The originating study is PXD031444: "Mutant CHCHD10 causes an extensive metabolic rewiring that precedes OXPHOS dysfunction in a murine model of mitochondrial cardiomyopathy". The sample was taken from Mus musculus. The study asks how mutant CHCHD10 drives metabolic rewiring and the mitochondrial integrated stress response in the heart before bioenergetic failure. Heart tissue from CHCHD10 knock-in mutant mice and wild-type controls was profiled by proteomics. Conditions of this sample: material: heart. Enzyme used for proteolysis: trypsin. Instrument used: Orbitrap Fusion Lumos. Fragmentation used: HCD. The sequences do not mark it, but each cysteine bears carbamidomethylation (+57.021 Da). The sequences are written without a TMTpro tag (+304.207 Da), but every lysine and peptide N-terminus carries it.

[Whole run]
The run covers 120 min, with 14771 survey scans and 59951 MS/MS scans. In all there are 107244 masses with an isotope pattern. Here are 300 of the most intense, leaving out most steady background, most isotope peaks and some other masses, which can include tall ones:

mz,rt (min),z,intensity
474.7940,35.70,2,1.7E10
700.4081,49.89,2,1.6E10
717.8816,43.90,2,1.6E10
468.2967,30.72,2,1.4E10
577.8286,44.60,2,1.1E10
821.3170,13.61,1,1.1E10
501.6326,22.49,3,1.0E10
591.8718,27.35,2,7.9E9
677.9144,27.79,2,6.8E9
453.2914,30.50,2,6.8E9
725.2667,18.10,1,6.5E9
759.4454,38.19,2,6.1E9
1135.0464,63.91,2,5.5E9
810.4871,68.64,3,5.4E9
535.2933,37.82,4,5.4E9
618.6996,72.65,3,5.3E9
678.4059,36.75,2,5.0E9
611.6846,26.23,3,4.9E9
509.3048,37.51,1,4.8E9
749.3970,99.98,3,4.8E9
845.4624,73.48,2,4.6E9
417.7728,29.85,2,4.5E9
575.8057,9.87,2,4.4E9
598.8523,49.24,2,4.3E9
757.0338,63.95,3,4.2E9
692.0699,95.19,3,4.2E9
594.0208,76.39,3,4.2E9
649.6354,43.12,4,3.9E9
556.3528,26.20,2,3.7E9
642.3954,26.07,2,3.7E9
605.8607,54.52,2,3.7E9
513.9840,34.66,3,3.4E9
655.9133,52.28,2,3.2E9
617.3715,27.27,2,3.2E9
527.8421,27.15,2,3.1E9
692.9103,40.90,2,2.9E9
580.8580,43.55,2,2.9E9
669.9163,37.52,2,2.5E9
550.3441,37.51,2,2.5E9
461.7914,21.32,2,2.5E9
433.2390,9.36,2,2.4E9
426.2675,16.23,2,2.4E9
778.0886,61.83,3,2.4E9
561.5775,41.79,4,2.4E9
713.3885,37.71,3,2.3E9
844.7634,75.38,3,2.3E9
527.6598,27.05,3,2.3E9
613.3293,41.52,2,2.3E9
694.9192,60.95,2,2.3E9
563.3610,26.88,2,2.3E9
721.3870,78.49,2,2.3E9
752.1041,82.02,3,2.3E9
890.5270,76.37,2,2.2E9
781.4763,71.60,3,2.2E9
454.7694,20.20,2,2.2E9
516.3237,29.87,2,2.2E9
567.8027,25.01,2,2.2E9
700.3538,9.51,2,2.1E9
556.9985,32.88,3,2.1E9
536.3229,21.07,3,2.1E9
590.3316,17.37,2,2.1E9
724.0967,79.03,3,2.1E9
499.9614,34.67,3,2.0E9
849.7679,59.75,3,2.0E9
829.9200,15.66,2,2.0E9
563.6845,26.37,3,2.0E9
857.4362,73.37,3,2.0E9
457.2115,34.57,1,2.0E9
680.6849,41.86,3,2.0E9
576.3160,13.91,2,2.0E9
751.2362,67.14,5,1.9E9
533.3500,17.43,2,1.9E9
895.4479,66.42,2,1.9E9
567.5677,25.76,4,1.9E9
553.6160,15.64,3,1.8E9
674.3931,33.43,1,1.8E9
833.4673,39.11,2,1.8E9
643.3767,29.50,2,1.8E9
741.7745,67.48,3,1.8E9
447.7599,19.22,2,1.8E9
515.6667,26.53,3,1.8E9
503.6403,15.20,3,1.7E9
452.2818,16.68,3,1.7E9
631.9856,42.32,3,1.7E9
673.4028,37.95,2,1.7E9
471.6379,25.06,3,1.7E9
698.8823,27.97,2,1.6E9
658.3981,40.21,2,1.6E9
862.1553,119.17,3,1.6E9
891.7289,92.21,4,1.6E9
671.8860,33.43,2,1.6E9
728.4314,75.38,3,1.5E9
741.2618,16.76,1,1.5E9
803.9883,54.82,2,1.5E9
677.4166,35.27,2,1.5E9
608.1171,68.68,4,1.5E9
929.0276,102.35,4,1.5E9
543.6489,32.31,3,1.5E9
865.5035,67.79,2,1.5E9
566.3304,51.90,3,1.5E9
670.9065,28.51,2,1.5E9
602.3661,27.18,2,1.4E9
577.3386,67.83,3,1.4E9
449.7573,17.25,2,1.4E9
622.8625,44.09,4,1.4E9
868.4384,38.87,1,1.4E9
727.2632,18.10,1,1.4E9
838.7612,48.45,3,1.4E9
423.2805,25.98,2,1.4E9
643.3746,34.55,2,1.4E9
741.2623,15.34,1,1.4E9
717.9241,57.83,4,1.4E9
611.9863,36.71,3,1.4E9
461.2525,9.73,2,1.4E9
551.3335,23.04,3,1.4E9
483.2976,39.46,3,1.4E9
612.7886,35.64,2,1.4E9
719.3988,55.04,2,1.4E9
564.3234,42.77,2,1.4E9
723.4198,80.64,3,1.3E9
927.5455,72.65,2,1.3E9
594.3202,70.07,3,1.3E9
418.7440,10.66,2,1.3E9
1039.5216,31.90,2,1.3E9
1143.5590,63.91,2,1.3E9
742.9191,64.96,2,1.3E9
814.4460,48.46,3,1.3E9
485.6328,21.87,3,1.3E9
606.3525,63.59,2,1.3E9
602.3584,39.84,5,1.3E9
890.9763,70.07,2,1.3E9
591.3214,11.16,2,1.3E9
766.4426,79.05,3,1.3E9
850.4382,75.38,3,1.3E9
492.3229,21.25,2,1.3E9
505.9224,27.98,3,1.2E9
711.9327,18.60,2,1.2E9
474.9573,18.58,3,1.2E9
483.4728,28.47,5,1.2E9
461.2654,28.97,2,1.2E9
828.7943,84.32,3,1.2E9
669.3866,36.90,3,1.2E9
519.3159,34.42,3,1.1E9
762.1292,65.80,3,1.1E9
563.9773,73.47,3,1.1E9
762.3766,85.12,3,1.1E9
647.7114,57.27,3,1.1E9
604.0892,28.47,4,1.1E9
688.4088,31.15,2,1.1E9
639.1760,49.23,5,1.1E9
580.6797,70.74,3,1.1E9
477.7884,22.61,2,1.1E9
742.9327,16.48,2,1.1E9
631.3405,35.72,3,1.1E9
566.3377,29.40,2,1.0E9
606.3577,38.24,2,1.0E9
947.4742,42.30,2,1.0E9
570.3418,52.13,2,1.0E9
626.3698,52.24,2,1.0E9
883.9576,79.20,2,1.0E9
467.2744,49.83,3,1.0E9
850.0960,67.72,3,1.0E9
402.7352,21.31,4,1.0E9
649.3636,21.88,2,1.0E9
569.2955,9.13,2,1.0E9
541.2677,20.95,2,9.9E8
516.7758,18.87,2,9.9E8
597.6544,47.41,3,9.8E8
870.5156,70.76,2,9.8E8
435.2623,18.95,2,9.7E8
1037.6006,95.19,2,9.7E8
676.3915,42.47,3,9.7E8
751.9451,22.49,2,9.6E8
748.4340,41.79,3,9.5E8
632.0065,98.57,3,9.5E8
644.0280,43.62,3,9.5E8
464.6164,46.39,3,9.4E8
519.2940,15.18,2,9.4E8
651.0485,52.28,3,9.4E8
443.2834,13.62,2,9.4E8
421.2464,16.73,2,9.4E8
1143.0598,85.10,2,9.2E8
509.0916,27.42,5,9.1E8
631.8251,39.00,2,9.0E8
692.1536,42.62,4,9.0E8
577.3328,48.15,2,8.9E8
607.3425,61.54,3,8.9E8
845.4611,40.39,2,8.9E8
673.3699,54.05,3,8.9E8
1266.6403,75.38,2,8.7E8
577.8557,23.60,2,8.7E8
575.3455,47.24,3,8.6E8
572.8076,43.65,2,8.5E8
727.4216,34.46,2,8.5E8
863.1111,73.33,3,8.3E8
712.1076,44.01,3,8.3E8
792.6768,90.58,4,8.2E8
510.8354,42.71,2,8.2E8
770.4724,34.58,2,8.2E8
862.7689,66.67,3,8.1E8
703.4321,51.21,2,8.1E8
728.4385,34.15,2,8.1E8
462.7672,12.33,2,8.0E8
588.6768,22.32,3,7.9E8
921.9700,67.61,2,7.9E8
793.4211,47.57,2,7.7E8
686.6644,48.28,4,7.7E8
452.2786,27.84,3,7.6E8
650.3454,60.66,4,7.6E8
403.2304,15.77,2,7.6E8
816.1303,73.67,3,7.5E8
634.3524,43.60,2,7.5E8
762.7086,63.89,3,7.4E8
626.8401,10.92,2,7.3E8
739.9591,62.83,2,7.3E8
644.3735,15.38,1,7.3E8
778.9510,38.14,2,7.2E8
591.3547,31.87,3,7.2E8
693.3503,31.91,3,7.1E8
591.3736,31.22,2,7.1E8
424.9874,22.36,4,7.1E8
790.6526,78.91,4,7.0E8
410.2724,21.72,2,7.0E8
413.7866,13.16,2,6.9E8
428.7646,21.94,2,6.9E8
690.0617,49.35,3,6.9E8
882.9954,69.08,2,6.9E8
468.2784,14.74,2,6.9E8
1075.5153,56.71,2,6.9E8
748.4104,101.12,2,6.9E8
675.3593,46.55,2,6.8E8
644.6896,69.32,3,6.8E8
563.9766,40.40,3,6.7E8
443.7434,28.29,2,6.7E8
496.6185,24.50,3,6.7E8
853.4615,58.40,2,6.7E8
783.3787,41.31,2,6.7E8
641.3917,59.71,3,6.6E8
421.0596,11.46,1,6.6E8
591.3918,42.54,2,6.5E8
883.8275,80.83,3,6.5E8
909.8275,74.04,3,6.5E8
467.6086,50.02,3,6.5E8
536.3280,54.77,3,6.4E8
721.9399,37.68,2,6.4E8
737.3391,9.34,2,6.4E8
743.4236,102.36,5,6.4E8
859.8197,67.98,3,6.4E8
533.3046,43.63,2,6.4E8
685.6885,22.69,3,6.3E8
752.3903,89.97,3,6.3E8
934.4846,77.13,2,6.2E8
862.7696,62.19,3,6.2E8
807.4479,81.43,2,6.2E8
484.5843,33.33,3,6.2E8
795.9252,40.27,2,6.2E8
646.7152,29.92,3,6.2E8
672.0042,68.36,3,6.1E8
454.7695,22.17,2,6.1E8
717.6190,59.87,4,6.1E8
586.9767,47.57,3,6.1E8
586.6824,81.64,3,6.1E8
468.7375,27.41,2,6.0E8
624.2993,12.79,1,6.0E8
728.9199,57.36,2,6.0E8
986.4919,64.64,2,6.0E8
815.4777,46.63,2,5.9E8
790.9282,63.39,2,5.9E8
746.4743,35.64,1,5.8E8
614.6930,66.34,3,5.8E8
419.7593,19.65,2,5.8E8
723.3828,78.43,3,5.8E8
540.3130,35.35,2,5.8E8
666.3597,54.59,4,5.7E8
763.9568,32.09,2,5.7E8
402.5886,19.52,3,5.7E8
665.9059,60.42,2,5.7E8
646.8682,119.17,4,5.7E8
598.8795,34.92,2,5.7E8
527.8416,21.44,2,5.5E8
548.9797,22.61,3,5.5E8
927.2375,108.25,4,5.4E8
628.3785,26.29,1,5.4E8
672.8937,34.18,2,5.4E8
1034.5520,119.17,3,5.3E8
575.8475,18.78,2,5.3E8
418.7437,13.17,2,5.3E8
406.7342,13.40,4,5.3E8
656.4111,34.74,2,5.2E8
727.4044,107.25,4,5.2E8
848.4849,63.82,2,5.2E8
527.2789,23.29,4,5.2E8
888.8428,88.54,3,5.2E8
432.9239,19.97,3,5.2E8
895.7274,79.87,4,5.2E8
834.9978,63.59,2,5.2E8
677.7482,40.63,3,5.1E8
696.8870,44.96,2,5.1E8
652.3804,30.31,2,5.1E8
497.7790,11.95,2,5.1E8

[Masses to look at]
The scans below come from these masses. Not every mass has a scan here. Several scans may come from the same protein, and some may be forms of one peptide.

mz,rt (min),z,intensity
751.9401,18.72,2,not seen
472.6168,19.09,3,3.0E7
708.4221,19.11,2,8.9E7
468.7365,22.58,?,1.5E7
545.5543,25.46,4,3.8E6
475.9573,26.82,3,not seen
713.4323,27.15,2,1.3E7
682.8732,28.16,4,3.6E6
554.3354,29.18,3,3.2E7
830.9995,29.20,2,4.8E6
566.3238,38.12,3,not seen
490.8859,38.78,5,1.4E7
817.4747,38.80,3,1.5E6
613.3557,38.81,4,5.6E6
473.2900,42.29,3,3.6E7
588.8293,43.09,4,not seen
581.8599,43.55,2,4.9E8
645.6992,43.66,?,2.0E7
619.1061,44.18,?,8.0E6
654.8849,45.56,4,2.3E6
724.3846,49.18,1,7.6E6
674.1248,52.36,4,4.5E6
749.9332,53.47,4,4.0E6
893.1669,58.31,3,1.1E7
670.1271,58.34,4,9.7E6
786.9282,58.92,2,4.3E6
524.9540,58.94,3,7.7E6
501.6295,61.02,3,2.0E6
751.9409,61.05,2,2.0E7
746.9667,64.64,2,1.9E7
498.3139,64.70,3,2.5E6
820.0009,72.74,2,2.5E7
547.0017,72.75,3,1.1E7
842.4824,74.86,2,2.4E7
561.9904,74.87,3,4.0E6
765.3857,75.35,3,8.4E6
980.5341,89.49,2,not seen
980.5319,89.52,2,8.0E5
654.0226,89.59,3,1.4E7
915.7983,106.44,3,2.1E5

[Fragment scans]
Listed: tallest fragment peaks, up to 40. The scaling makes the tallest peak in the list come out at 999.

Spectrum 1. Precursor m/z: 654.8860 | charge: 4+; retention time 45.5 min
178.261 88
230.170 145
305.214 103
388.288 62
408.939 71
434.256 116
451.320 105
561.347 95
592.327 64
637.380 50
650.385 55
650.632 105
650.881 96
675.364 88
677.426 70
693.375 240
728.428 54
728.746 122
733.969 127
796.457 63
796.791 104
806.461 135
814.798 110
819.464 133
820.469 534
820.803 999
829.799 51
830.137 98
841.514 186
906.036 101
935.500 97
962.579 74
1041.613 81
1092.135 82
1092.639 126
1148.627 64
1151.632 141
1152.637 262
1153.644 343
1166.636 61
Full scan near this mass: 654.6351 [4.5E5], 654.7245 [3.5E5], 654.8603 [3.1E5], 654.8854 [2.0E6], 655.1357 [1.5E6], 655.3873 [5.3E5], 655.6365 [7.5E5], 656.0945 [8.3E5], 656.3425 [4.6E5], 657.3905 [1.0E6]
Best candidate: ETGTLESQLEANKRK, confident, 99%
Source protein: Spectrin alpha chain, erythrocytic 1 (Spta1, P08032)
Peaks accounted for: {"451.320": "y1", "408.939": "y5³⁺", "677.426": "y6²⁺", "733.969": "y7²⁺", "841.514": "y9²⁺", "561.347": "y9³⁺", "906.036": "y10²⁺", "962.579": "y11²⁺", "1041.613": "y13²⁺", "1092.135": "y14²⁺", "728.428": "y14³⁺", "434.256": "b1", "592.327": "b3", "693.375": "b4", "806.461": "b5", "935.500": "b6", "675.364": "b4-H2O", "650.385": "p-H2O⁴⁺", "650.632": "p-NH3⁴⁺", "305.214": "tag ion", "650.881": "p-NH3⁴⁺ iso1", "1092.639": "y14²⁺ iso1"}

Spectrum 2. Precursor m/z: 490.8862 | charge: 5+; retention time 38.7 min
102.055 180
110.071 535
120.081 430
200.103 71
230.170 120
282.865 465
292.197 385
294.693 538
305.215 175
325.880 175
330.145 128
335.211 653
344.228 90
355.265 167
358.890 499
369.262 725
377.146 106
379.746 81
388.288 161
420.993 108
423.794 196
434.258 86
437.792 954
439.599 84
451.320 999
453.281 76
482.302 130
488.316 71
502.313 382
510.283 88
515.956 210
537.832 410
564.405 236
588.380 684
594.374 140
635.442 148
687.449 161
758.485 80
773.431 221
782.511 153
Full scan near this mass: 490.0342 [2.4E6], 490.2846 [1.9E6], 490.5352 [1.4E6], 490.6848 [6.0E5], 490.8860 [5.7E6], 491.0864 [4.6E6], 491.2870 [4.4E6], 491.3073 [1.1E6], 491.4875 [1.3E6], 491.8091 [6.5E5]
Best candidate: KHEALENDFAVHK, confident, 99%
Source protein: Spectrin alpha chain, erythrocytic 1 (Spta1, P08032)
Peaks accounted for: {"451.320": "y1", "588.380": "y2", "294.693": "y2²⁺", "687.449": "y3", "344.228": "y3²⁺", "758.485": "y4", "379.746": "y4²⁺", "453.281": "y5²⁺", "369.262": "b1²⁺", "437.792": "b2²⁺", "292.197": "b2³⁺", "502.313": "b3²⁺", "335.211": "b3³⁺", "537.832": "b4²⁺", "358.890": "b4³⁺", "594.374": "b5²⁺", "439.599": "b6³⁺", "773.431": "b8²⁺", "515.956": "b8³⁺", "377.146": "int. NDF", "102.055": "immonium E", "110.071": "immonium H", "120.081": "immonium F", "305.215": "tag ion"}

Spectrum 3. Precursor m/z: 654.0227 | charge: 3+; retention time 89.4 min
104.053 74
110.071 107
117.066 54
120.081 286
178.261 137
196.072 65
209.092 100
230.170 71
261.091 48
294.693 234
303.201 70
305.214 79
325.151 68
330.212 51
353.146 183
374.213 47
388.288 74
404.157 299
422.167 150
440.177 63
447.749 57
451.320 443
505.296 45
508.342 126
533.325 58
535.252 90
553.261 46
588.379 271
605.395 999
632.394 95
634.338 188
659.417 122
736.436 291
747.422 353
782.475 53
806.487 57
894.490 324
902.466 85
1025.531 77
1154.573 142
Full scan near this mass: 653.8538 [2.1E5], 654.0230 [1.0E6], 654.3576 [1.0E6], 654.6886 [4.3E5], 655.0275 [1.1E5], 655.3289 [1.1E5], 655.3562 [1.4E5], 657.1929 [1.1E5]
Best candidate: AEELFMEFAHK, confident, 99%
Source protein: Spectrin alpha chain, erythrocytic 1 (Spta1, P08032)
Peaks accounted for: {"451.320": "y1", "588.379": "y2", "294.693": "y2²⁺", "659.417": "y3", "330.212": "y3²⁺", "806.487": "y4", "505.296": "b2", "634.338": "b3", "747.422": "b4", "894.490": "b5", "1025.531": "b6", "1154.573": "b7", "261.091": "int. ME", "104.053": "immonium M", "110.071": "immonium H", "120.081": "immonium F", "305.214": "tag ion"}

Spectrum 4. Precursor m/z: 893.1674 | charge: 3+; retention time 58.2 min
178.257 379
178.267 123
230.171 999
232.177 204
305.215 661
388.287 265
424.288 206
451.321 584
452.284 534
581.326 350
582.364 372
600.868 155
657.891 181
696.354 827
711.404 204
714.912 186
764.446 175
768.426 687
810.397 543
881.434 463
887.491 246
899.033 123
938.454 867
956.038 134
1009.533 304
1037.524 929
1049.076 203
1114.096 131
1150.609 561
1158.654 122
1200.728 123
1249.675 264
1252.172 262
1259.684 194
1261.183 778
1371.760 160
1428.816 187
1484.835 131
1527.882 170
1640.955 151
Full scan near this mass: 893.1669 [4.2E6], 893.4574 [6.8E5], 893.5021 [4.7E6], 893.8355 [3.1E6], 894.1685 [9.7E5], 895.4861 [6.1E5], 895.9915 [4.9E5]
Best candidate: FEDNAGVIVNNKGEMK, confident, 99%
Source protein: Large ribosomal subunit protein uL14 (Rpl23, P62830)
Peaks accounted for: {"451.321": "y1", "582.364": "y2", "711.404": "y3", "768.426": "y4", "1200.728": "y5", "600.868": "y5²⁺", "657.891": "y6²⁺", "1428.816": "y7", "714.912": "y7²⁺", "1527.882": "y8", "764.446": "y8²⁺", "1640.955": "y9", "899.033": "y11²⁺", "452.284": "b1", "581.326": "b2", "696.354": "b3", "810.397": "b4", "881.434": "b5", "938.454": "b6", "1037.524": "b7", "1150.609": "b8", "1249.675": "b9", "1114.096": "b15²⁺", "424.288": "a1", "1009.533": "a7", "887.491": "p-NH3³⁺", "305.215": "tag ion"}

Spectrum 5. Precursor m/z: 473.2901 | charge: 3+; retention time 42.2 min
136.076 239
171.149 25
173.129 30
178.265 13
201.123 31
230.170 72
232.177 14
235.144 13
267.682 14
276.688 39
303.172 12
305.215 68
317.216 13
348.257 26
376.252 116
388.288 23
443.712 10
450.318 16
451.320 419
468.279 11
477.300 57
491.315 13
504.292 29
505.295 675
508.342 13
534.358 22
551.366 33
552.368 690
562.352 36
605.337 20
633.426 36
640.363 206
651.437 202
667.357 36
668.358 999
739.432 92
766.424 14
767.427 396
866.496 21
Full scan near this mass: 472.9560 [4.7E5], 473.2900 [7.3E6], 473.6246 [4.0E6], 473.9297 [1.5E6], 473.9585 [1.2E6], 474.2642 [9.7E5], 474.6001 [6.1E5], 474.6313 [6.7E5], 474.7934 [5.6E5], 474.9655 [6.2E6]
Best candidate: AEYVVTK, confident, 99%
Source protein: NADH dehydrogenase [ubiquinone] iron-sulfur protein 7, mitochondrial (Ndufs7, Q9DC70)
Peaks accounted for: {"451.320": "y1", "552.368": "y2", "276.688": "y2²⁺", "651.437": "y3", "376.252": "b1", "505.295": "b2", "668.358": "b3", "767.427": "b4", "866.496": "b5", "534.358": "y2-H2O", "267.682": "y2-H2O²⁺", "633.426": "y3-H2O", "317.216": "y3-H2O²⁺", "348.257": "a1", "477.300": "a2", "640.363": "a3", "739.432": "a4", "173.129": "int. VT-CO", "201.123": "int. VT", "136.076": "immonium Y", "305.215": "tag ion"}

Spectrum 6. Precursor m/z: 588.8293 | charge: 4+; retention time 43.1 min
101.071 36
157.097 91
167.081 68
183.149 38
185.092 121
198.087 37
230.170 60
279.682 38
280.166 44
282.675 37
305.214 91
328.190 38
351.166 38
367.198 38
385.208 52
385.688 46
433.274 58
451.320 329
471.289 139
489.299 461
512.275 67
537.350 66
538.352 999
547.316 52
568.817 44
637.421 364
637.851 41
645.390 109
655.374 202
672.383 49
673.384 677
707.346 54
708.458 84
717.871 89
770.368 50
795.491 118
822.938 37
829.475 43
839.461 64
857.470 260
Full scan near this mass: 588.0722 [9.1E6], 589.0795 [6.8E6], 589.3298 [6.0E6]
Best candidate: PSPSPSPSLSSTQSAVSK, probable, 90%
Source protein: NADH dehydrogenase [ubiquinone] iron-sulfur protein 7, mitochondrial (Ndufs7, Q9DC70)
Peaks accounted for: {"451.320": "y1", "538.352": "y2", "637.421": "y3", "708.458": "y4", "795.491": "y5", "489.299": "b2", "673.384": "b4", "857.470": "b6", "547.316": "y8-H2O²⁺", "471.289": "b2-H2O", "655.374": "b4-H2O", "839.461": "b6-H2O", "645.390": "a4", "829.475": "a6", "157.097": "int. SP-CO", "167.081": "int. SP-H2O", "185.092": "int. SP", "385.208": "int. SPSL", "101.071": "immonium Q", "305.214": "tag ion"}

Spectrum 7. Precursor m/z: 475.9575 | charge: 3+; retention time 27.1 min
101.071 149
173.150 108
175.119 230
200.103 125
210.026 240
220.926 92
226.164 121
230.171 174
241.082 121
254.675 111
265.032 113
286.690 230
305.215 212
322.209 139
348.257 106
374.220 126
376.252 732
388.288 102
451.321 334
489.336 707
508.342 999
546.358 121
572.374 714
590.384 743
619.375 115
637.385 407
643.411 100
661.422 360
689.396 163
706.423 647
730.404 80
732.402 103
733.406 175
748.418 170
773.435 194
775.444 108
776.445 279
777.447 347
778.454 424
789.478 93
Best candidate: AITAQEGK, confident, 99%
Source protein: Spectrin alpha chain, erythrocytic 1 (Spta1, P08032)
Peaks accounted for: {"451.321": "y1", "226.164": "y1²⁺", "508.342": "y2", "254.675": "y2²⁺", "637.385": "y3", "376.252": "b1", "489.336": "b2", "590.384": "b3", "661.422": "b4", "789.478": "b5", "619.375": "y3-H2O", "748.418": "y4-NH3", "374.220": "y4-H2O²⁺", "572.374": "b3-H2O", "643.411": "b4-H2O", "348.257": "a1", "200.103": "int. AQ", "101.071": "immonium Q", "305.215": "tag ion"}

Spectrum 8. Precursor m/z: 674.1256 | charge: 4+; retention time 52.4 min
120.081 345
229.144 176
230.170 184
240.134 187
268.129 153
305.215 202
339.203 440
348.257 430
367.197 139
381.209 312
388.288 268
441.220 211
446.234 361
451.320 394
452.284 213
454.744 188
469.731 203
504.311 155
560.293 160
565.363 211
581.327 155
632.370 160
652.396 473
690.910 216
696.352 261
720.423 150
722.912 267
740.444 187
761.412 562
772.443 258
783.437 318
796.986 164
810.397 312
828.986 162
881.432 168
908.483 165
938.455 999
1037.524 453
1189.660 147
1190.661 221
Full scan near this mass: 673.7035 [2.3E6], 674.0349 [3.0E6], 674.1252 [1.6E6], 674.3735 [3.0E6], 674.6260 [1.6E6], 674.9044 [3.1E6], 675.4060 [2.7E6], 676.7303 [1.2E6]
Against scan 4, this peptide measures about 15.99 Da heavier. The peaks in common include that scan's b1, b2, b3, b4, b5, b6, b7 and y1. Moved by the same mass, divided by the ion's charge: scan 4's y7²⁺ to 722.912, y8²⁺ to 772.443.
Best candidate: FEDNAGVIVNNKGEM(+15.99)K, confident, 99%
Source protein: Large ribosomal subunit protein uL14 (Rpl23, P62830)
Peaks accounted for: {"451.320": "y1", "722.912": "y7²⁺", "772.443": "y8²⁺", "828.986": "y9²⁺", "452.284": "b1", "581.327": "b2", "696.352": "b3", "810.397": "b4", "881.432": "b5", "938.455": "b6", "1037.524": "b7", "720.423": "y4-CH4SO", "690.910": "y7-CH4SO²⁺", "740.444": "y8-CH4SO²⁺", "796.986": "y9-CH4SO²⁺", "120.081": "immonium F", "305.215": "tag ion"}

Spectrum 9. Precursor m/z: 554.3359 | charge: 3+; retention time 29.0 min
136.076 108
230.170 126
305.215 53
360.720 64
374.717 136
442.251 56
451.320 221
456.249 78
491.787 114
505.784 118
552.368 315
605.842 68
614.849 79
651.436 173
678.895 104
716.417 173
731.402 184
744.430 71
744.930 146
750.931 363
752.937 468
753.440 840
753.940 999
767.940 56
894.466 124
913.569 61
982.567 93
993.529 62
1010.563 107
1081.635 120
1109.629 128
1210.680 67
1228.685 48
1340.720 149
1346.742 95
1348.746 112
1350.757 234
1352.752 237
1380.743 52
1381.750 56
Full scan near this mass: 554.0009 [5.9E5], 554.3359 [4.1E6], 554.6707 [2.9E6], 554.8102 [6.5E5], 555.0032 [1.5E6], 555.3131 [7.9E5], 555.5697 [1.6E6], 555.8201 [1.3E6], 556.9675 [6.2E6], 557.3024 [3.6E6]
Compared with scan 5, the neutral mass is about 243.14 Da heavier. The peaks in common include that scan's y1, y2 and y3. Shifted by that mass: scan 5's b4 to 1010.563 (b6 here), b5 to 1109.629 (b7 here).
Best candidate: SRAEYVVTK, confident, 99%
Source protein: NADH dehydrogenase [ubiquinone] iron-sulfur protein 7, mitochondrial (Ndufs7, Q9DC70)
Peaks accounted for: {"451.320": "y1", "552.368": "y2", "651.436": "y3", "913.569": "y5", "374.717": "b4²⁺", "456.249": "b5²⁺", "1010.563": "b6", "505.784": "b6²⁺", "1109.629": "b7", "1210.680": "b8", "605.842": "b8²⁺", "731.402": "b4-NH3", "894.466": "b5-NH3", "993.529": "b6-NH3", "982.567": "a6", "1081.635": "a7", "136.076": "immonium Y", "305.215": "tag ion"}

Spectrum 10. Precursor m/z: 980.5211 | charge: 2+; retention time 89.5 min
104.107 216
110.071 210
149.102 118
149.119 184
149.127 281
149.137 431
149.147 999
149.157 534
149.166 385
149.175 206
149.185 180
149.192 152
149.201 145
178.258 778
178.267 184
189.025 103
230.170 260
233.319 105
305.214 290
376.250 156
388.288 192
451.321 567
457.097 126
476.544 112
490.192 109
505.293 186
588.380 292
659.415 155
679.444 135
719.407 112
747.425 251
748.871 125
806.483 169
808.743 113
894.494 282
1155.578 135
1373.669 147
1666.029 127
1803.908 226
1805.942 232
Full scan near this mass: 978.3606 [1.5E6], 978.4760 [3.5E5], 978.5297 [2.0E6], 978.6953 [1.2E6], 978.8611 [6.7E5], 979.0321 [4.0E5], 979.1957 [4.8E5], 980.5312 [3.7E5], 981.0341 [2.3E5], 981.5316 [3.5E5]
The same neutral mass as scan 3, at another charge and at about the same time. Recurring here: that scan's b2, b4, b5, y1, y2, y3 and y4.
Best candidate: AEELFMEFAHK, probable, 90%
Source protein: Spectrin alpha chain, erythrocytic 1 (Spta1, P08032)
Peaks accounted for: {"451.321": "y1", "588.380": "y2", "659.415": "y3", "806.483": "y4", "376.250": "b1", "505.293": "b2", "747.425": "b4", "894.494": "b5", "110.071": "immonium H", "305.214": "tag ion"}

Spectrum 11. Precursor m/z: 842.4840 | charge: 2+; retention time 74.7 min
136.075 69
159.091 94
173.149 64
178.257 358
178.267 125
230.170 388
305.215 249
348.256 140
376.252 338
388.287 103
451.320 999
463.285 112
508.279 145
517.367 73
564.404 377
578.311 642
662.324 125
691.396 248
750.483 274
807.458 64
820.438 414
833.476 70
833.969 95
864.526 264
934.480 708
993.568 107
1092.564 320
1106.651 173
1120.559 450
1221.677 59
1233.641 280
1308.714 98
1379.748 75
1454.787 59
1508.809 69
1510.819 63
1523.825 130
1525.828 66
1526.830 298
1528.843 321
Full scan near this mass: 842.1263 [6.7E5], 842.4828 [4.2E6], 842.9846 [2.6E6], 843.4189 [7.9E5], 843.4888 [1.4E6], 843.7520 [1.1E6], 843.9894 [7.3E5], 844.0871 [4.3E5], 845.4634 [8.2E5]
Best candidate: ASDLENWIK, confident, 99%
Source protein: Spectrin alpha chain, erythrocytic 1 (Spta1, P08032)
Peaks accounted for: {"451.320": "y1", "564.404": "y2", "750.483": "y3", "864.526": "y4", "993.568": "y5", "1106.651": "y6", "1221.677": "y7", "1308.714": "y8", "376.252": "b1", "463.285": "b2", "578.311": "b3", "691.396": "b4", "820.438": "b5", "934.480": "b6", "1120.559": "b7", "1233.641": "b8", "348.256": "a1", "1092.564": "a7", "833.476": "p-H2O²⁺", "833.969": "p-NH3²⁺", "159.091": "immonium W", "305.215": "tag ion"}

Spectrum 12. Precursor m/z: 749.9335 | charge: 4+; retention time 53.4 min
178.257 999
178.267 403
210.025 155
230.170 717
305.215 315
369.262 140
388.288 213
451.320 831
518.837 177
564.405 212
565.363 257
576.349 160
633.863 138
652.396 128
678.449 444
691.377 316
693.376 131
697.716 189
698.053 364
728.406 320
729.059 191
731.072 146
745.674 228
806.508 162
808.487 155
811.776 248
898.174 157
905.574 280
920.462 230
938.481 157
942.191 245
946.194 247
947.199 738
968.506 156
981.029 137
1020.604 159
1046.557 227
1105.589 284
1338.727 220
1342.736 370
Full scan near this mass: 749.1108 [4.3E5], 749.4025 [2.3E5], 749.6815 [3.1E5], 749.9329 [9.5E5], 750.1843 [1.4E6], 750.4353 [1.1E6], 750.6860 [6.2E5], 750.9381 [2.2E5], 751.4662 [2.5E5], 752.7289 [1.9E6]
Best candidate: KLADDDDYKDVQNLK, confident, 99%
Source protein: Spectrin alpha chain, erythrocytic 1 (Spta1, P08032)
Peaks accounted for: {"451.320": "y1", "564.405": "y2", "678.449": "y3", "806.508": "y4", "905.574": "y5", "1020.604": "y6", "808.487": "y8²⁺", "981.029": "y11²⁺", "369.262": "b1²⁺", "518.837": "b4²⁺", "576.349": "b5²⁺", "633.863": "b6²⁺", "691.377": "b7²⁺", "698.053": "b10³⁺", "731.072": "b11³⁺", "811.776": "b13³⁺", "745.674": "p-NH3⁴⁺", "305.215": "tag ion"}

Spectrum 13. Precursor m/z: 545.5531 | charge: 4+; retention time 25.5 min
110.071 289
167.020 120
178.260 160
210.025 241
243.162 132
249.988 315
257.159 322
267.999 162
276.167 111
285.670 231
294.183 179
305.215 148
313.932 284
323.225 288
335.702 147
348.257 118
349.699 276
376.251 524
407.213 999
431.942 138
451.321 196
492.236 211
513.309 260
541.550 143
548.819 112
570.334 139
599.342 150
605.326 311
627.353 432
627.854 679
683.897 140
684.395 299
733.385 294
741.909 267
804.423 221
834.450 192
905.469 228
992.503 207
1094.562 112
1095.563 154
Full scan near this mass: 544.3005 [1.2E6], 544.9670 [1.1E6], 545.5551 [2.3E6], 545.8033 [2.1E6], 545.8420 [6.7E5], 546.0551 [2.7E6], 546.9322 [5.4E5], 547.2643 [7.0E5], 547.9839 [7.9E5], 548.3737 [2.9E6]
Best candidate: AHGQDLGTAGSCLRK, confident, 99%
Source protein: Collagen alpha-1(IV) chain (Col4a1, P02463)
Peaks accounted for: {"451.321": "y1", "294.183": "y4³⁺", "627.353": "y9²⁺", "683.897": "y10²⁺", "376.251": "b1", "513.309": "b2", "257.159": "b2²⁺", "570.334": "b3", "285.670": "b3²⁺", "349.699": "b4²⁺", "407.213": "b5²⁺", "348.257": "a1", "110.071": "immonium H", "305.215": "tag ion"}

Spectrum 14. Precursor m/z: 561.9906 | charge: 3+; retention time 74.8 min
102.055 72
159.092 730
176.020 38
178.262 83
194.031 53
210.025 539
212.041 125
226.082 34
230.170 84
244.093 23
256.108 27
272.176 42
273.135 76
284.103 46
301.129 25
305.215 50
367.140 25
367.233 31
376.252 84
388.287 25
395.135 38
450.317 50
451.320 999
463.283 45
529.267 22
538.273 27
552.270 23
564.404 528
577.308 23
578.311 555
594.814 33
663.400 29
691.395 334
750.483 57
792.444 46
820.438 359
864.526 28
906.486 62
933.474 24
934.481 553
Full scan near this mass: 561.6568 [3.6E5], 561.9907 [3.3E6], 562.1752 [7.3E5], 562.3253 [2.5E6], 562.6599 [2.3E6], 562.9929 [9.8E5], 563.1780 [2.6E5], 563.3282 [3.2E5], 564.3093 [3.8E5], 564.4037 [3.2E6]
The same neutral mass as scan 11, in a different charge state and at about the same time. Recurring here: scan 11's b3, b4, b5, b6, y1, y2, y3 and y4.
Best candidate: ASDLENWIK, confident, 99%
Source protein: Spectrin alpha chain, erythrocytic 1 (Spta1, P08032)
Peaks accounted for: {"451.320": "y1", "564.404": "y2", "750.483": "y3", "864.526": "y4", "376.252": "b1", "463.283": "b2", "578.311": "b3", "691.395": "b4", "820.438": "b5", "934.481": "b6", "367.233": "y3-NH3²⁺", "663.400": "a4", "792.444": "a5", "906.486": "a6", "226.082": "int. EN-H2O", "244.093": "int. EN", "273.135": "int. NW-CO", "301.129": "int. NW", "102.055": "immonium E", "159.092": "immonium W", "305.215": "tag ion"}

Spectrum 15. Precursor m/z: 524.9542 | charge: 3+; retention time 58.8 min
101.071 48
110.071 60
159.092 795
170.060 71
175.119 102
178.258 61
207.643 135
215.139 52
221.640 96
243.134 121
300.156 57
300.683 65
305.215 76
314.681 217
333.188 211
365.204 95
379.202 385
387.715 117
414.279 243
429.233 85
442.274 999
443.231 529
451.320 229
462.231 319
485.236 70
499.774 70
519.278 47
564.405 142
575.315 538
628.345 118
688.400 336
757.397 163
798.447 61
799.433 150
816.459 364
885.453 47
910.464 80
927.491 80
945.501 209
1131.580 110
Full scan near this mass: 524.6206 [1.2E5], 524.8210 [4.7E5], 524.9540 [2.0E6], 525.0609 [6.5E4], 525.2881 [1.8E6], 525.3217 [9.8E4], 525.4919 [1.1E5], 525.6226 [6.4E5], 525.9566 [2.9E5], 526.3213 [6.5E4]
Best candidate: HWEQLLEASR, confident, 99%
Source protein: Spectrin alpha chain, erythrocytic 1 (Spta1, P08032)
Peaks accounted for: {"175.119": "y1", "333.188": "y3", "462.231": "y4", "575.315": "y5", "688.400": "y6", "816.459": "y7", "945.501": "y8", "1131.580": "y9", "442.274": "b1", "221.640": "b1²⁺", "314.681": "b2²⁺", "757.397": "b3", "379.202": "b3²⁺", "885.453": "b4", "443.231": "b4²⁺", "499.774": "b5²⁺", "798.447": "y7-H2O", "799.433": "y7-NH3", "927.491": "y8-H2O", "414.279": "a1", "519.278": "p-NH3³⁺", "215.139": "int. LE-CO", "243.134": "int. LE", "101.071": "immonium Q", "110.071": "immonium H", "159.092": "immonium W", "305.215": "tag ion"}

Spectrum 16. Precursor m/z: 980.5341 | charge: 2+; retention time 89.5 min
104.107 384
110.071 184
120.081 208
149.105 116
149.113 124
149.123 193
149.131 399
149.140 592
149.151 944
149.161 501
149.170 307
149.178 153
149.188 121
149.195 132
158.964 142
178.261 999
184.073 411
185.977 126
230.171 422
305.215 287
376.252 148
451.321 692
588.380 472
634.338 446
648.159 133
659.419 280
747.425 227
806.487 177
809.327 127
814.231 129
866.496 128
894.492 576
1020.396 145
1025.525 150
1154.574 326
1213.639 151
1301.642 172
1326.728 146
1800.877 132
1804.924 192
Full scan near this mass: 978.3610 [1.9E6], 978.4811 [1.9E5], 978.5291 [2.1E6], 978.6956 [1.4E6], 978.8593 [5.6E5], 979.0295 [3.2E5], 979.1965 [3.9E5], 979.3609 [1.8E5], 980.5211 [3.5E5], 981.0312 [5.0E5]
Same neutral mass as scan 3, at another charge and at about the same time. Recurring here: scan 3's b4, b5, b6, b7, y1, y2, y3 and y4.
Best candidate: AEELFMEFAHK, confident, 99%
Source protein: Spectrin alpha chain, erythrocytic 1 (Spta1, P08032)
Peaks accounted for: {"451.321": "y1", "588.380": "y2", "659.419": "y3", "806.487": "y4", "1213.639": "y7", "1326.728": "y8", "376.252": "b1", "634.338": "b3", "747.425": "b4", "894.492": "b5", "1025.525": "b6", "1154.574": "b7", "1301.642": "b8", "866.496": "a5", "110.071": "immonium H", "120.081": "immonium F", "305.215": "tag ion"}

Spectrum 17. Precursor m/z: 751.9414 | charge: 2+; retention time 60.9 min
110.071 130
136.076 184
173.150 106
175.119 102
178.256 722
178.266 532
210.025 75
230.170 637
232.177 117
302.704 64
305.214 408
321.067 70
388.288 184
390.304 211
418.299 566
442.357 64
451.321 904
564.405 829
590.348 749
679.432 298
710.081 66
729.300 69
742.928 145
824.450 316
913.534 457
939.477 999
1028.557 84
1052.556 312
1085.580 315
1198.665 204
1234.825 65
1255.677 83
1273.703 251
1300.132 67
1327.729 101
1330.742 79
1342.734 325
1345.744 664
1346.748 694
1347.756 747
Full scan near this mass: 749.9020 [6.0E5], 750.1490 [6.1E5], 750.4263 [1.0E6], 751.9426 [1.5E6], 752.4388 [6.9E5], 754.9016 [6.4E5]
Best candidate: LGDYADLK, confident, 99%
Source protein: Spectrin alpha chain, erythrocytic 1 (Spta1, P08032)
Peaks accounted for: {"451.321": "y1", "564.405": "y2", "679.432": "y3", "913.534": "y5", "1028.557": "y6", "1085.580": "y7", "418.299": "b1", "590.348": "b3", "824.450": "b5", "939.477": "b6", "1052.556": "b7", "390.304": "a1", "742.928": "p-H2O²⁺", "136.076": "immonium Y", "305.214": "tag ion"}

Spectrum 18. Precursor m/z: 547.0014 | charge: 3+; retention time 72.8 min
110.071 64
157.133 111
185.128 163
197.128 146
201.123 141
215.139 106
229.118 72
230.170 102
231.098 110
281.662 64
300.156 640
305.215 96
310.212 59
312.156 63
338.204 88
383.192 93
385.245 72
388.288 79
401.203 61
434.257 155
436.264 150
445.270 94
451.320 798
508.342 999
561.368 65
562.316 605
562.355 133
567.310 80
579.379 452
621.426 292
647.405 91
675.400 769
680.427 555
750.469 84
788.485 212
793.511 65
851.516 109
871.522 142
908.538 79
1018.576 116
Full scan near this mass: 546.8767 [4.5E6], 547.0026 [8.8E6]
Best candidate: EQLLTELGK, confident, 99%
Source protein: Spectrin alpha chain, erythrocytic 1 (Spta1, P08032)
Peaks accounted for: {"451.320": "y1", "508.342": "y2", "621.426": "y3", "750.469": "y4", "851.516": "y5", "434.257": "b1", "562.316": "b2", "675.400": "b3", "788.485": "b4", "1018.576": "b6", "871.522": "b5-H2O", "647.405": "a3", "197.128": "int. LT-H2O", "215.139": "int. LT", "231.098": "int. TE", "300.156": "int. ELG", "401.203": "int. TELG", "305.215": "tag ion"}

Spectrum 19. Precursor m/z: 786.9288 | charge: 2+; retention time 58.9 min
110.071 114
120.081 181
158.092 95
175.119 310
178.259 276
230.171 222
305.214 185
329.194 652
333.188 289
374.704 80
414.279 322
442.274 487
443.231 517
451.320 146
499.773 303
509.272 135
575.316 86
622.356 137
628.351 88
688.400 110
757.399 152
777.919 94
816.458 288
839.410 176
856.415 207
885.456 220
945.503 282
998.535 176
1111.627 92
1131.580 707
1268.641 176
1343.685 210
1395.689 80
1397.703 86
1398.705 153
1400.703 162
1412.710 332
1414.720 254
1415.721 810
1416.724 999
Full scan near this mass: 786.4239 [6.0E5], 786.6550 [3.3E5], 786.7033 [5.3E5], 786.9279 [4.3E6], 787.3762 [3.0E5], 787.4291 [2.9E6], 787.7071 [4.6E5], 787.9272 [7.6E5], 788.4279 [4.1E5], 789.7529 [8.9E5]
Same neutral mass as scan 15, in a different charge state and at about the same time. Shared peaks include that scan's b5²⁺, y1, y3, y5, y6, y7, y8 and y9.
Best candidate: HWEQLLEASR, confident, 99%
Source protein: Spectrin alpha chain, erythrocytic 1 (Spta1, P08032)
Peaks accounted for: {"175.119": "y1", "333.188": "y3", "575.316": "y5", "688.400": "y6", "816.458": "y7", "945.503": "y8", "1131.580": "y9", "442.274": "b1", "628.351": "b2", "757.399": "b3", "885.456": "b4", "998.535": "b5", "499.773": "b5²⁺", "1111.627": "b6", "158.092": "y1-NH3", "414.279": "a1", "777.919": "p-H2O²⁺", "110.071": "immonium H", "305.214": "tag ion"}

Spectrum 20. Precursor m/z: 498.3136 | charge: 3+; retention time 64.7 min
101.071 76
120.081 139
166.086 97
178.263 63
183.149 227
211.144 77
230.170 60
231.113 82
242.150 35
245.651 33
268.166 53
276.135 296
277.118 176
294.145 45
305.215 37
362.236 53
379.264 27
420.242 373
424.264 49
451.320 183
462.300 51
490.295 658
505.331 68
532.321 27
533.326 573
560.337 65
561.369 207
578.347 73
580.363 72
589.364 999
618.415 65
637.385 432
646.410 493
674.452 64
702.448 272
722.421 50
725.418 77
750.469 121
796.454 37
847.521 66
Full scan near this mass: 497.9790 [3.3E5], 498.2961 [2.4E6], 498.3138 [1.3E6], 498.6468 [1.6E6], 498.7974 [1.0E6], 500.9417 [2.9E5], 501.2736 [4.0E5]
Best candidate: DIIPLGEK, confident, 99%
Source protein: Spectrin alpha chain, erythrocytic 1 (Spta1, P08032)
Peaks accounted for: {"451.320": "y1", "580.363": "y2", "637.385": "y3", "750.469": "y4", "847.521": "y5", "424.264": "y5²⁺", "420.242": "b1", "533.326": "b2", "646.410": "b3", "505.331": "a2", "618.415": "a3", "268.166": "int. PLG", "305.215": "tag ion"}

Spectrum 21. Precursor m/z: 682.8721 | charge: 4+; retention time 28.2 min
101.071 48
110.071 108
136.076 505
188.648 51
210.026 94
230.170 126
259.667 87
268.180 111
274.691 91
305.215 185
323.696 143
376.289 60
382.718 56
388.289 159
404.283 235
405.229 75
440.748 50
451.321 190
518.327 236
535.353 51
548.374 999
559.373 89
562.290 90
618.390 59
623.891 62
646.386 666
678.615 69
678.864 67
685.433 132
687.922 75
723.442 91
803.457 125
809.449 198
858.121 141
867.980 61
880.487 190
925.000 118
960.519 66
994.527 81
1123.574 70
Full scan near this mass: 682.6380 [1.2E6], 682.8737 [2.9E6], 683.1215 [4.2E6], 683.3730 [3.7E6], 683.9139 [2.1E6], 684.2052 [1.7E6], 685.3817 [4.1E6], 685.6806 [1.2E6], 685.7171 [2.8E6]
Best candidate: VNQYANECAQEKHPK, confident, 99%
Source protein: Spectrin alpha chain, erythrocytic 1 (Spta1, P08032)
Peaks accounted for: {"451.321": "y1", "548.374": "y2", "274.691": "y2²⁺", "685.433": "y3", "559.373": "y4²⁺", "623.891": "y5²⁺", "687.922": "y6²⁺", "723.442": "y7²⁺", "803.457": "y8²⁺", "867.980": "y9²⁺", "925.000": "y10²⁺", "960.519": "y11²⁺", "404.283": "b1", "518.327": "b2", "646.386": "b3", "809.449": "b4", "880.487": "b5", "994.527": "b6", "1123.574": "b7", "376.289": "a1", "618.390": "a3", "678.615": "p-NH3⁴⁺", "101.071": "immonium Q", "110.071": "immonium H", "136.076": "immonium Y", "305.215": "tag ion", "678.864": "p-NH3⁴⁺ iso1"}

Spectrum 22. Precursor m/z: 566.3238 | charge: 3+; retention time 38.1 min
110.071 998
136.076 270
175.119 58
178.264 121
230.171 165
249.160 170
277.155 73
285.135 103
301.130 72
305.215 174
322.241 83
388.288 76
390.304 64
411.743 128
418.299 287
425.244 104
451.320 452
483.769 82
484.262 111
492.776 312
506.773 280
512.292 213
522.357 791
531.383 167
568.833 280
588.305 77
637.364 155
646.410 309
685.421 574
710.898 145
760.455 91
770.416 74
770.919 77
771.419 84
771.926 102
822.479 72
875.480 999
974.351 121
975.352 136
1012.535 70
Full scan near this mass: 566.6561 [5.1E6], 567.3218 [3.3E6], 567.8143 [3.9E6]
Best candidate: LIDNDHYAK, confident, 99%
Source protein: Spectrin alpha chain, erythrocytic 1 (Spta1, P08032)
Peaks accounted for: {"451.320": "y1", "522.357": "y2", "685.421": "y3", "822.479": "y4", "411.743": "y4²⁺", "418.299": "b1", "531.383": "b2", "646.410": "b3", "760.455": "b4", "875.480": "b5", "1012.535": "b6", "506.773": "b6²⁺", "588.305": "b7²⁺", "390.304": "a1", "301.130": "int. HY", "110.071": "immonium H", "136.076": "immonium Y", "305.215": "tag ion"}

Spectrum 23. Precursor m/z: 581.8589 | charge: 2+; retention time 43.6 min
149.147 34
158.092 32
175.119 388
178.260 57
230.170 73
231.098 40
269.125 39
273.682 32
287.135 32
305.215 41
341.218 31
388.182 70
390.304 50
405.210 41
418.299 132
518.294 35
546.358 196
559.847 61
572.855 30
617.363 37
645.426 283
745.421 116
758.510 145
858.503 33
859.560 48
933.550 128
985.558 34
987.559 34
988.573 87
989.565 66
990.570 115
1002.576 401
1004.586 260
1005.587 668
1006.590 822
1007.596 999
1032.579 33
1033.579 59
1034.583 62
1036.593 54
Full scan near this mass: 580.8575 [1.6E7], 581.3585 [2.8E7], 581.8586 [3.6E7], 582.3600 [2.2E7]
Best candidate: IQVITER, confident, 99%
Source protein: Spectrin alpha chain, erythrocytic 1 (Spta1, P08032)
Peaks accounted for: {"175.119": "y1", "405.210": "y3", "518.294": "y4", "617.363": "y5", "745.421": "y6", "418.299": "b1", "546.358": "b2", "645.426": "b3", "758.510": "b4", "859.560": "b5", "158.092": "y1-NH3", "287.135": "y2-NH3", "388.182": "y3-NH3", "390.304": "a1", "572.855": "p-H2O²⁺", "341.218": "int. QVI", "305.215": "tag ion"}

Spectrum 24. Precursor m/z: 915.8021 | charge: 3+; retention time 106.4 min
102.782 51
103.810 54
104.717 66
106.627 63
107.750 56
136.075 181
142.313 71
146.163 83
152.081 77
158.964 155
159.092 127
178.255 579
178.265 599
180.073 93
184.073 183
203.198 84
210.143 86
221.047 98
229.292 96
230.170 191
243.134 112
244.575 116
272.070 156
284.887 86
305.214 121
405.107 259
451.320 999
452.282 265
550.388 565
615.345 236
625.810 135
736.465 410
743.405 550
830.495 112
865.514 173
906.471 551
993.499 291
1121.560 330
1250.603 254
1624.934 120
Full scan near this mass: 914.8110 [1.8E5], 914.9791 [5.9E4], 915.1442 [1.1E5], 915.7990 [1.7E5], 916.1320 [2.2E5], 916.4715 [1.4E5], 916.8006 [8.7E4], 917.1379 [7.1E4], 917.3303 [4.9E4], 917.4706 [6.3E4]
Best candidate: FYQYSQECEDILEWVK, probable, 90%
Source protein: Spectrin alpha chain, erythrocytic 1 (Spta1, P08032)
Peaks accounted for: {"451.320": "y1", "550.388": "y2", "736.465": "y3", "865.514": "y4", "452.282": "b1", "615.345": "b2", "743.405": "b3", "906.471": "b4", "993.499": "b5", "1121.560": "b6", "1250.603": "b7", "243.134": "int. LE", "405.107": "int. CED", "136.075": "immonium Y", "159.092": "immonium W", "305.214": "tag ion"}

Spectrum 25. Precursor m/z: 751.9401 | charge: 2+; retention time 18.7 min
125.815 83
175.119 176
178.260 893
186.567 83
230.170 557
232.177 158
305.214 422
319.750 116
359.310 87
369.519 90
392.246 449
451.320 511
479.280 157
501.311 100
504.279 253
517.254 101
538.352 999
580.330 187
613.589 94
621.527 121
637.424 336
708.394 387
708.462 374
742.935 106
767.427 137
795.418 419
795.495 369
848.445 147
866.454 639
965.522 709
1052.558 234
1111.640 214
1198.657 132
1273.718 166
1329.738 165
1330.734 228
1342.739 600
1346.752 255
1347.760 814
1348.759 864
Relative to scan 6, the neutral mass is about 849.42 Da lighter. Shared peaks include that scan's y1, y2, y3, y4 and y5.
Best candidate: SSTQSAVSK, confident, 99%
Source protein: NADH dehydrogenase [ubiquinone] iron-sulfur protein 7, mitochondrial (Ndufs7, Q9DC70)
Peaks accounted for: {"451.320": "y1", "538.352": "y2", "637.424": "y3", "708.462": "y4", "795.495": "y5", "1111.640": "y8", "392.246": "b1", "479.280": "b2", "580.330": "b3", "708.394": "b4", "795.418": "b5", "866.454": "b6", "965.522": "b7", "1052.558": "b8", "504.279": "y7-NH3²⁺", "848.445": "b6-H2O", "767.427": "a5", "742.935": "p-H2O²⁺", "305.214": "tag ion"}

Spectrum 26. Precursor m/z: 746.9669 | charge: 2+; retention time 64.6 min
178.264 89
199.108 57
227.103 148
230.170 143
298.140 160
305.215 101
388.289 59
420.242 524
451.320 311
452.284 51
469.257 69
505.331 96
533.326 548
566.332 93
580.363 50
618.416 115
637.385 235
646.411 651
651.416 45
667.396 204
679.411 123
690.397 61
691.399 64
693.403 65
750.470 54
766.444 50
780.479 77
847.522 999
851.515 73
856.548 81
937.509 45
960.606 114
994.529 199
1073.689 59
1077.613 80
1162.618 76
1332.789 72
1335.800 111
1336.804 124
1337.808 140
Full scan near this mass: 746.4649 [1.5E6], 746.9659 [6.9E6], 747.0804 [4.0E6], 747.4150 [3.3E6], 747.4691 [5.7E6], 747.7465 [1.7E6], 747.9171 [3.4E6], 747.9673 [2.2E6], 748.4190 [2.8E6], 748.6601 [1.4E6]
The same neutral mass as scan 20, in a different charge state and at about the same time. Shared peaks include that scan's b1, b2, b3, y1, y2, y3, y4 and y5.
Best candidate: DIIPLGEK, confident, 99%
Source protein: Spectrin alpha chain, erythrocytic 1 (Spta1, P08032)
Peaks accounted for: {"451.320": "y1", "580.363": "y2", "637.385": "y3", "750.470": "y4", "847.522": "y5", "960.606": "y6", "1073.689": "y7", "420.242": "b1", "533.326": "b2", "646.411": "b3", "856.548": "b5", "505.331": "a2", "618.416": "a3", "305.215": "tag ion"}

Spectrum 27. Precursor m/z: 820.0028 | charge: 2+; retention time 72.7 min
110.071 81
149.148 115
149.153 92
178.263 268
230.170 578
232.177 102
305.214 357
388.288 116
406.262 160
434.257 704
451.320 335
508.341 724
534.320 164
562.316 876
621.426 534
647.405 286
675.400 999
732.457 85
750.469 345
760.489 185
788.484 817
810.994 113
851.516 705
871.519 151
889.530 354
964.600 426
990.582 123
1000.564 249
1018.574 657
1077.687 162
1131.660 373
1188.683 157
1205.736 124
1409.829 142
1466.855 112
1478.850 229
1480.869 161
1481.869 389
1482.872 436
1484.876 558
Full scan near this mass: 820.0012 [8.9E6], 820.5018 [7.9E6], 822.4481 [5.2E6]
Same neutral mass as scan 18, in a different charge state and at about the same time. Recurring here: scan 18's b3, b4, b6, y1, y2, y3, y4 and y5.
Best candidate: EQLLTELGK, confident, 99%
Source protein: Spectrin alpha chain, erythrocytic 1 (Spta1, P08032)
Peaks accounted for: {"451.320": "y1", "508.341": "y2", "621.426": "y3", "750.469": "y4", "851.516": "y5", "964.600": "y6", "1077.687": "y7", "1205.736": "y8", "434.257": "b1", "562.316": "b2", "675.400": "b3", "788.484": "b4", "889.530": "b5", "1018.574": "b6", "1131.660": "b7", "1188.683": "b8", "732.457": "y4-H2O", "871.519": "b5-H2O", "1000.564": "b6-H2O", "406.262": "a1", "534.320": "a2", "647.405": "a3", "760.489": "a4", "990.582": "a6", "810.994": "p-H2O²⁺", "305.214": "tag ion"}

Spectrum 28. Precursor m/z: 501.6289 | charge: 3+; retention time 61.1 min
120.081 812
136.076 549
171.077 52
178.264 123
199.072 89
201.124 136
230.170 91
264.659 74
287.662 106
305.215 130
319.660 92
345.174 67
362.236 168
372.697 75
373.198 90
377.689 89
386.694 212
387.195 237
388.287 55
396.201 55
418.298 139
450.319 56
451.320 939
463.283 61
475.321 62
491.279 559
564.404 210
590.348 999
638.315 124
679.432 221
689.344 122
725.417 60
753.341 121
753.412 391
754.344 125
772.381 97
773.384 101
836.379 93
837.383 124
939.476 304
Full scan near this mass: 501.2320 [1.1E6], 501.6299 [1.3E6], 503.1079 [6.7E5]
Same neutral mass as scan 17, at another charge and at about the same time. Shared peaks include scan 17's b1, b3, b6, y1, y2 and y3.
Best candidate: LGDYADLK, confident, 99%
Source protein: Spectrin alpha chain, erythrocytic 1 (Spta1, P08032)
Peaks accounted for: {"451.320": "y1", "564.404": "y2", "679.432": "y3", "418.298": "b1", "475.321": "b2", "590.348": "b3", "753.412": "b4", "939.476": "b6", "725.417": "a4", "136.076": "immonium Y", "305.215": "tag ion"}

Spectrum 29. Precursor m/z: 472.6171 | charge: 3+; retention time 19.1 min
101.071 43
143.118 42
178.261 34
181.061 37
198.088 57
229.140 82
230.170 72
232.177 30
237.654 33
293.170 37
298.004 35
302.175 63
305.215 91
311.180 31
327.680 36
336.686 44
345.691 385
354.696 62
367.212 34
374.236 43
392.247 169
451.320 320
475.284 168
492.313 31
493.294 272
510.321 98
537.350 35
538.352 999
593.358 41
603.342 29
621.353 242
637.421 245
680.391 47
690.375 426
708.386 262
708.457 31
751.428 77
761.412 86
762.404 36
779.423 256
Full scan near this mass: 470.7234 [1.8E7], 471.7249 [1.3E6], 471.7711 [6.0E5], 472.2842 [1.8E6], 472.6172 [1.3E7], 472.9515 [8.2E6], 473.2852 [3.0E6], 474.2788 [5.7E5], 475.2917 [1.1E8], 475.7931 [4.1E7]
Compared with scan 25, this peptide measures about 87.04 Da lighter. Shared peaks include scan 25's b1, y1, y2, y3 and y4. Moved by the same mass: scan 25's b3 to 493.294 (b2 here), b4 to 621.353 (b3 here), b5 to 708.386 (b4 here), b6 to 779.423 (b5 here).
Best candidate: STQSAVSK, confident, 99%
Source protein: NADH dehydrogenase [ubiquinone] iron-sulfur protein 7, mitochondrial (Ndufs7, Q9DC70)
Peaks accounted for: {"451.320": "y1", "538.352": "y2", "637.421": "y3", "708.457": "y4", "392.247": "b1", "493.294": "b2", "621.353": "b3", "708.386": "b4", "779.423": "b5", "475.284": "b2-H2O", "603.342": "b3-H2O", "690.375": "b4-H2O", "761.412": "b5-H2O", "593.358": "a3", "680.391": "a4", "751.428": "a5", "101.071": "immonium Q", "305.215": "tag ion"}

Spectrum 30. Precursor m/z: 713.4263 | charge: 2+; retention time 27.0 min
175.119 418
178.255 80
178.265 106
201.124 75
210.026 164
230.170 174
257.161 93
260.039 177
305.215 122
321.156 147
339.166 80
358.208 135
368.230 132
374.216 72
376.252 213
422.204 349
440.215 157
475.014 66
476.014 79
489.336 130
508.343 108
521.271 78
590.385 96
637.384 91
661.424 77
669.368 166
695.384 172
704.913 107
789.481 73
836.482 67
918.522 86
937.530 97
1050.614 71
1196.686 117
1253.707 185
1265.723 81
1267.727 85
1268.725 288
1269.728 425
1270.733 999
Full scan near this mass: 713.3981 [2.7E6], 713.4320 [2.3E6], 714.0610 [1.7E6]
The same neutral mass as scan 7, in a different charge state and at about the same time. Shared peaks include scan 7's b1, b2, b3, b4, b5, y2 and y3.
Best candidate: AITAQEGK, probable, 90%
Source protein: Spectrin alpha chain, erythrocytic 1 (Spta1, P08032)
Peaks accounted for: {"508.343": "y2", "637.384": "y3", "836.482": "y5", "937.530": "y6", "1050.614": "y7", "376.252": "b1", "489.336": "b2", "590.385": "b3", "661.424": "b4", "789.481": "b5", "918.522": "b6", "305.215": "tag ion"}

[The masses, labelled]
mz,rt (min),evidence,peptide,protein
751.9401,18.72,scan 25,SSTQSAVSK,Ndufs7
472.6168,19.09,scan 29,STQSAVSK,Ndufs7
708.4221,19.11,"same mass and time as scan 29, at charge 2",STQSAVSK,Ndufs7
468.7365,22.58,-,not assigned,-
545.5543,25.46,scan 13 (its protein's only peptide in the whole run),AHGQDLGTAGSCLRK,Col4a1 (rests on one peptide)
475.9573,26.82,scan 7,AITAQEGK,Spta1
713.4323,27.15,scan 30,AITAQEGK,Spta1
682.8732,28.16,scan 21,VNQYANECAQEKHPK,Spta1
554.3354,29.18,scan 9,SRAEYVVTK,Ndufs7
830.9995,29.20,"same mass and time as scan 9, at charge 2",SRAEYVVTK,Ndufs7
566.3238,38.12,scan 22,LIDNDHYAK,Spta1
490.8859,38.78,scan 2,KHEALENDFAVHK,Spta1
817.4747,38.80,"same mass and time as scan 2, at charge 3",KHEALENDFAVHK,Spta1
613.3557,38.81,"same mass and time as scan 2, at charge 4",KHEALENDFAVHK,Spta1
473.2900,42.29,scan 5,AEYVVTK,Ndufs7
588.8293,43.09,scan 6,PSPSPSPSLSSTQSAVSK,Ndufs7
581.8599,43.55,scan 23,IQVITER,Spta1
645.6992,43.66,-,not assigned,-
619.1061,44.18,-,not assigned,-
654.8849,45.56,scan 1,ETGTLESQLEANKRK,Spta1
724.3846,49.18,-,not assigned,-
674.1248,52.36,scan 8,FEDNAGVIVNNKGEM(+15.99)K,Rpl23
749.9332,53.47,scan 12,KLADDDDYKDVQNLK,Spta1
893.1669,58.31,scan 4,FEDNAGVIVNNKGEMK,Rpl23
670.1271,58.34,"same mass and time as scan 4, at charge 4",FEDNAGVIVNNKGEMK,Rpl23
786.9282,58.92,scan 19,HWEQLLEASR,Spta1
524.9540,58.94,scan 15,HWEQLLEASR,Spta1
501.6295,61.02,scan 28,LGDYADLK,Spta1
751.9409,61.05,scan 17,LGDYADLK,Spta1
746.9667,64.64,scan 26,DIIPLGEK,Spta1
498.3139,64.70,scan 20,DIIPLGEK,Spta1
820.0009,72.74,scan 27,EQLLTELGK,Spta1
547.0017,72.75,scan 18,EQLLTELGK,Spta1
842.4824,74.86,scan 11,ASDLENWIK,Spta1
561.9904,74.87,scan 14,ASDLENWIK,Spta1
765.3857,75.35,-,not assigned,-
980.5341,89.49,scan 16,AEELFMEFAHK,Spta1
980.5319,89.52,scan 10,AEELFMEFAHK,Spta1
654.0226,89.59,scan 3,AEELFMEFAHK,Spta1
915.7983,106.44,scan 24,FYQYSQECEDILEWVK,Spta1

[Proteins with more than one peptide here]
- Scans 1, 2, 3, 7, 10, 11, 12, 14, 15, 16, 17, 18, 19, 20, 21, 22, 23, 24, 26, 27, 28 and 30: 14 peptides of Spectrin alpha chain, erythrocytic 1 (Spta1, P08032). These scans cover residues 158-173, 215-229, 601-615, 847-853, 1229-1236, 1296-1304, 1440-1447, 1458-1466, 1485-1501, 1858-1870, 2012-2021, 2037-2047 and 2184-2198 of its 2415 residues.
- Scans 5, 6, 9, 25 and 29: 5 peptides of NADH dehydrogenase [ubiquinone] iron-sulfur protein 7, mitochondrial (Ndufs7, Q9DC70). These scans cover residues 36-53 and 69-77 of its 224 residues.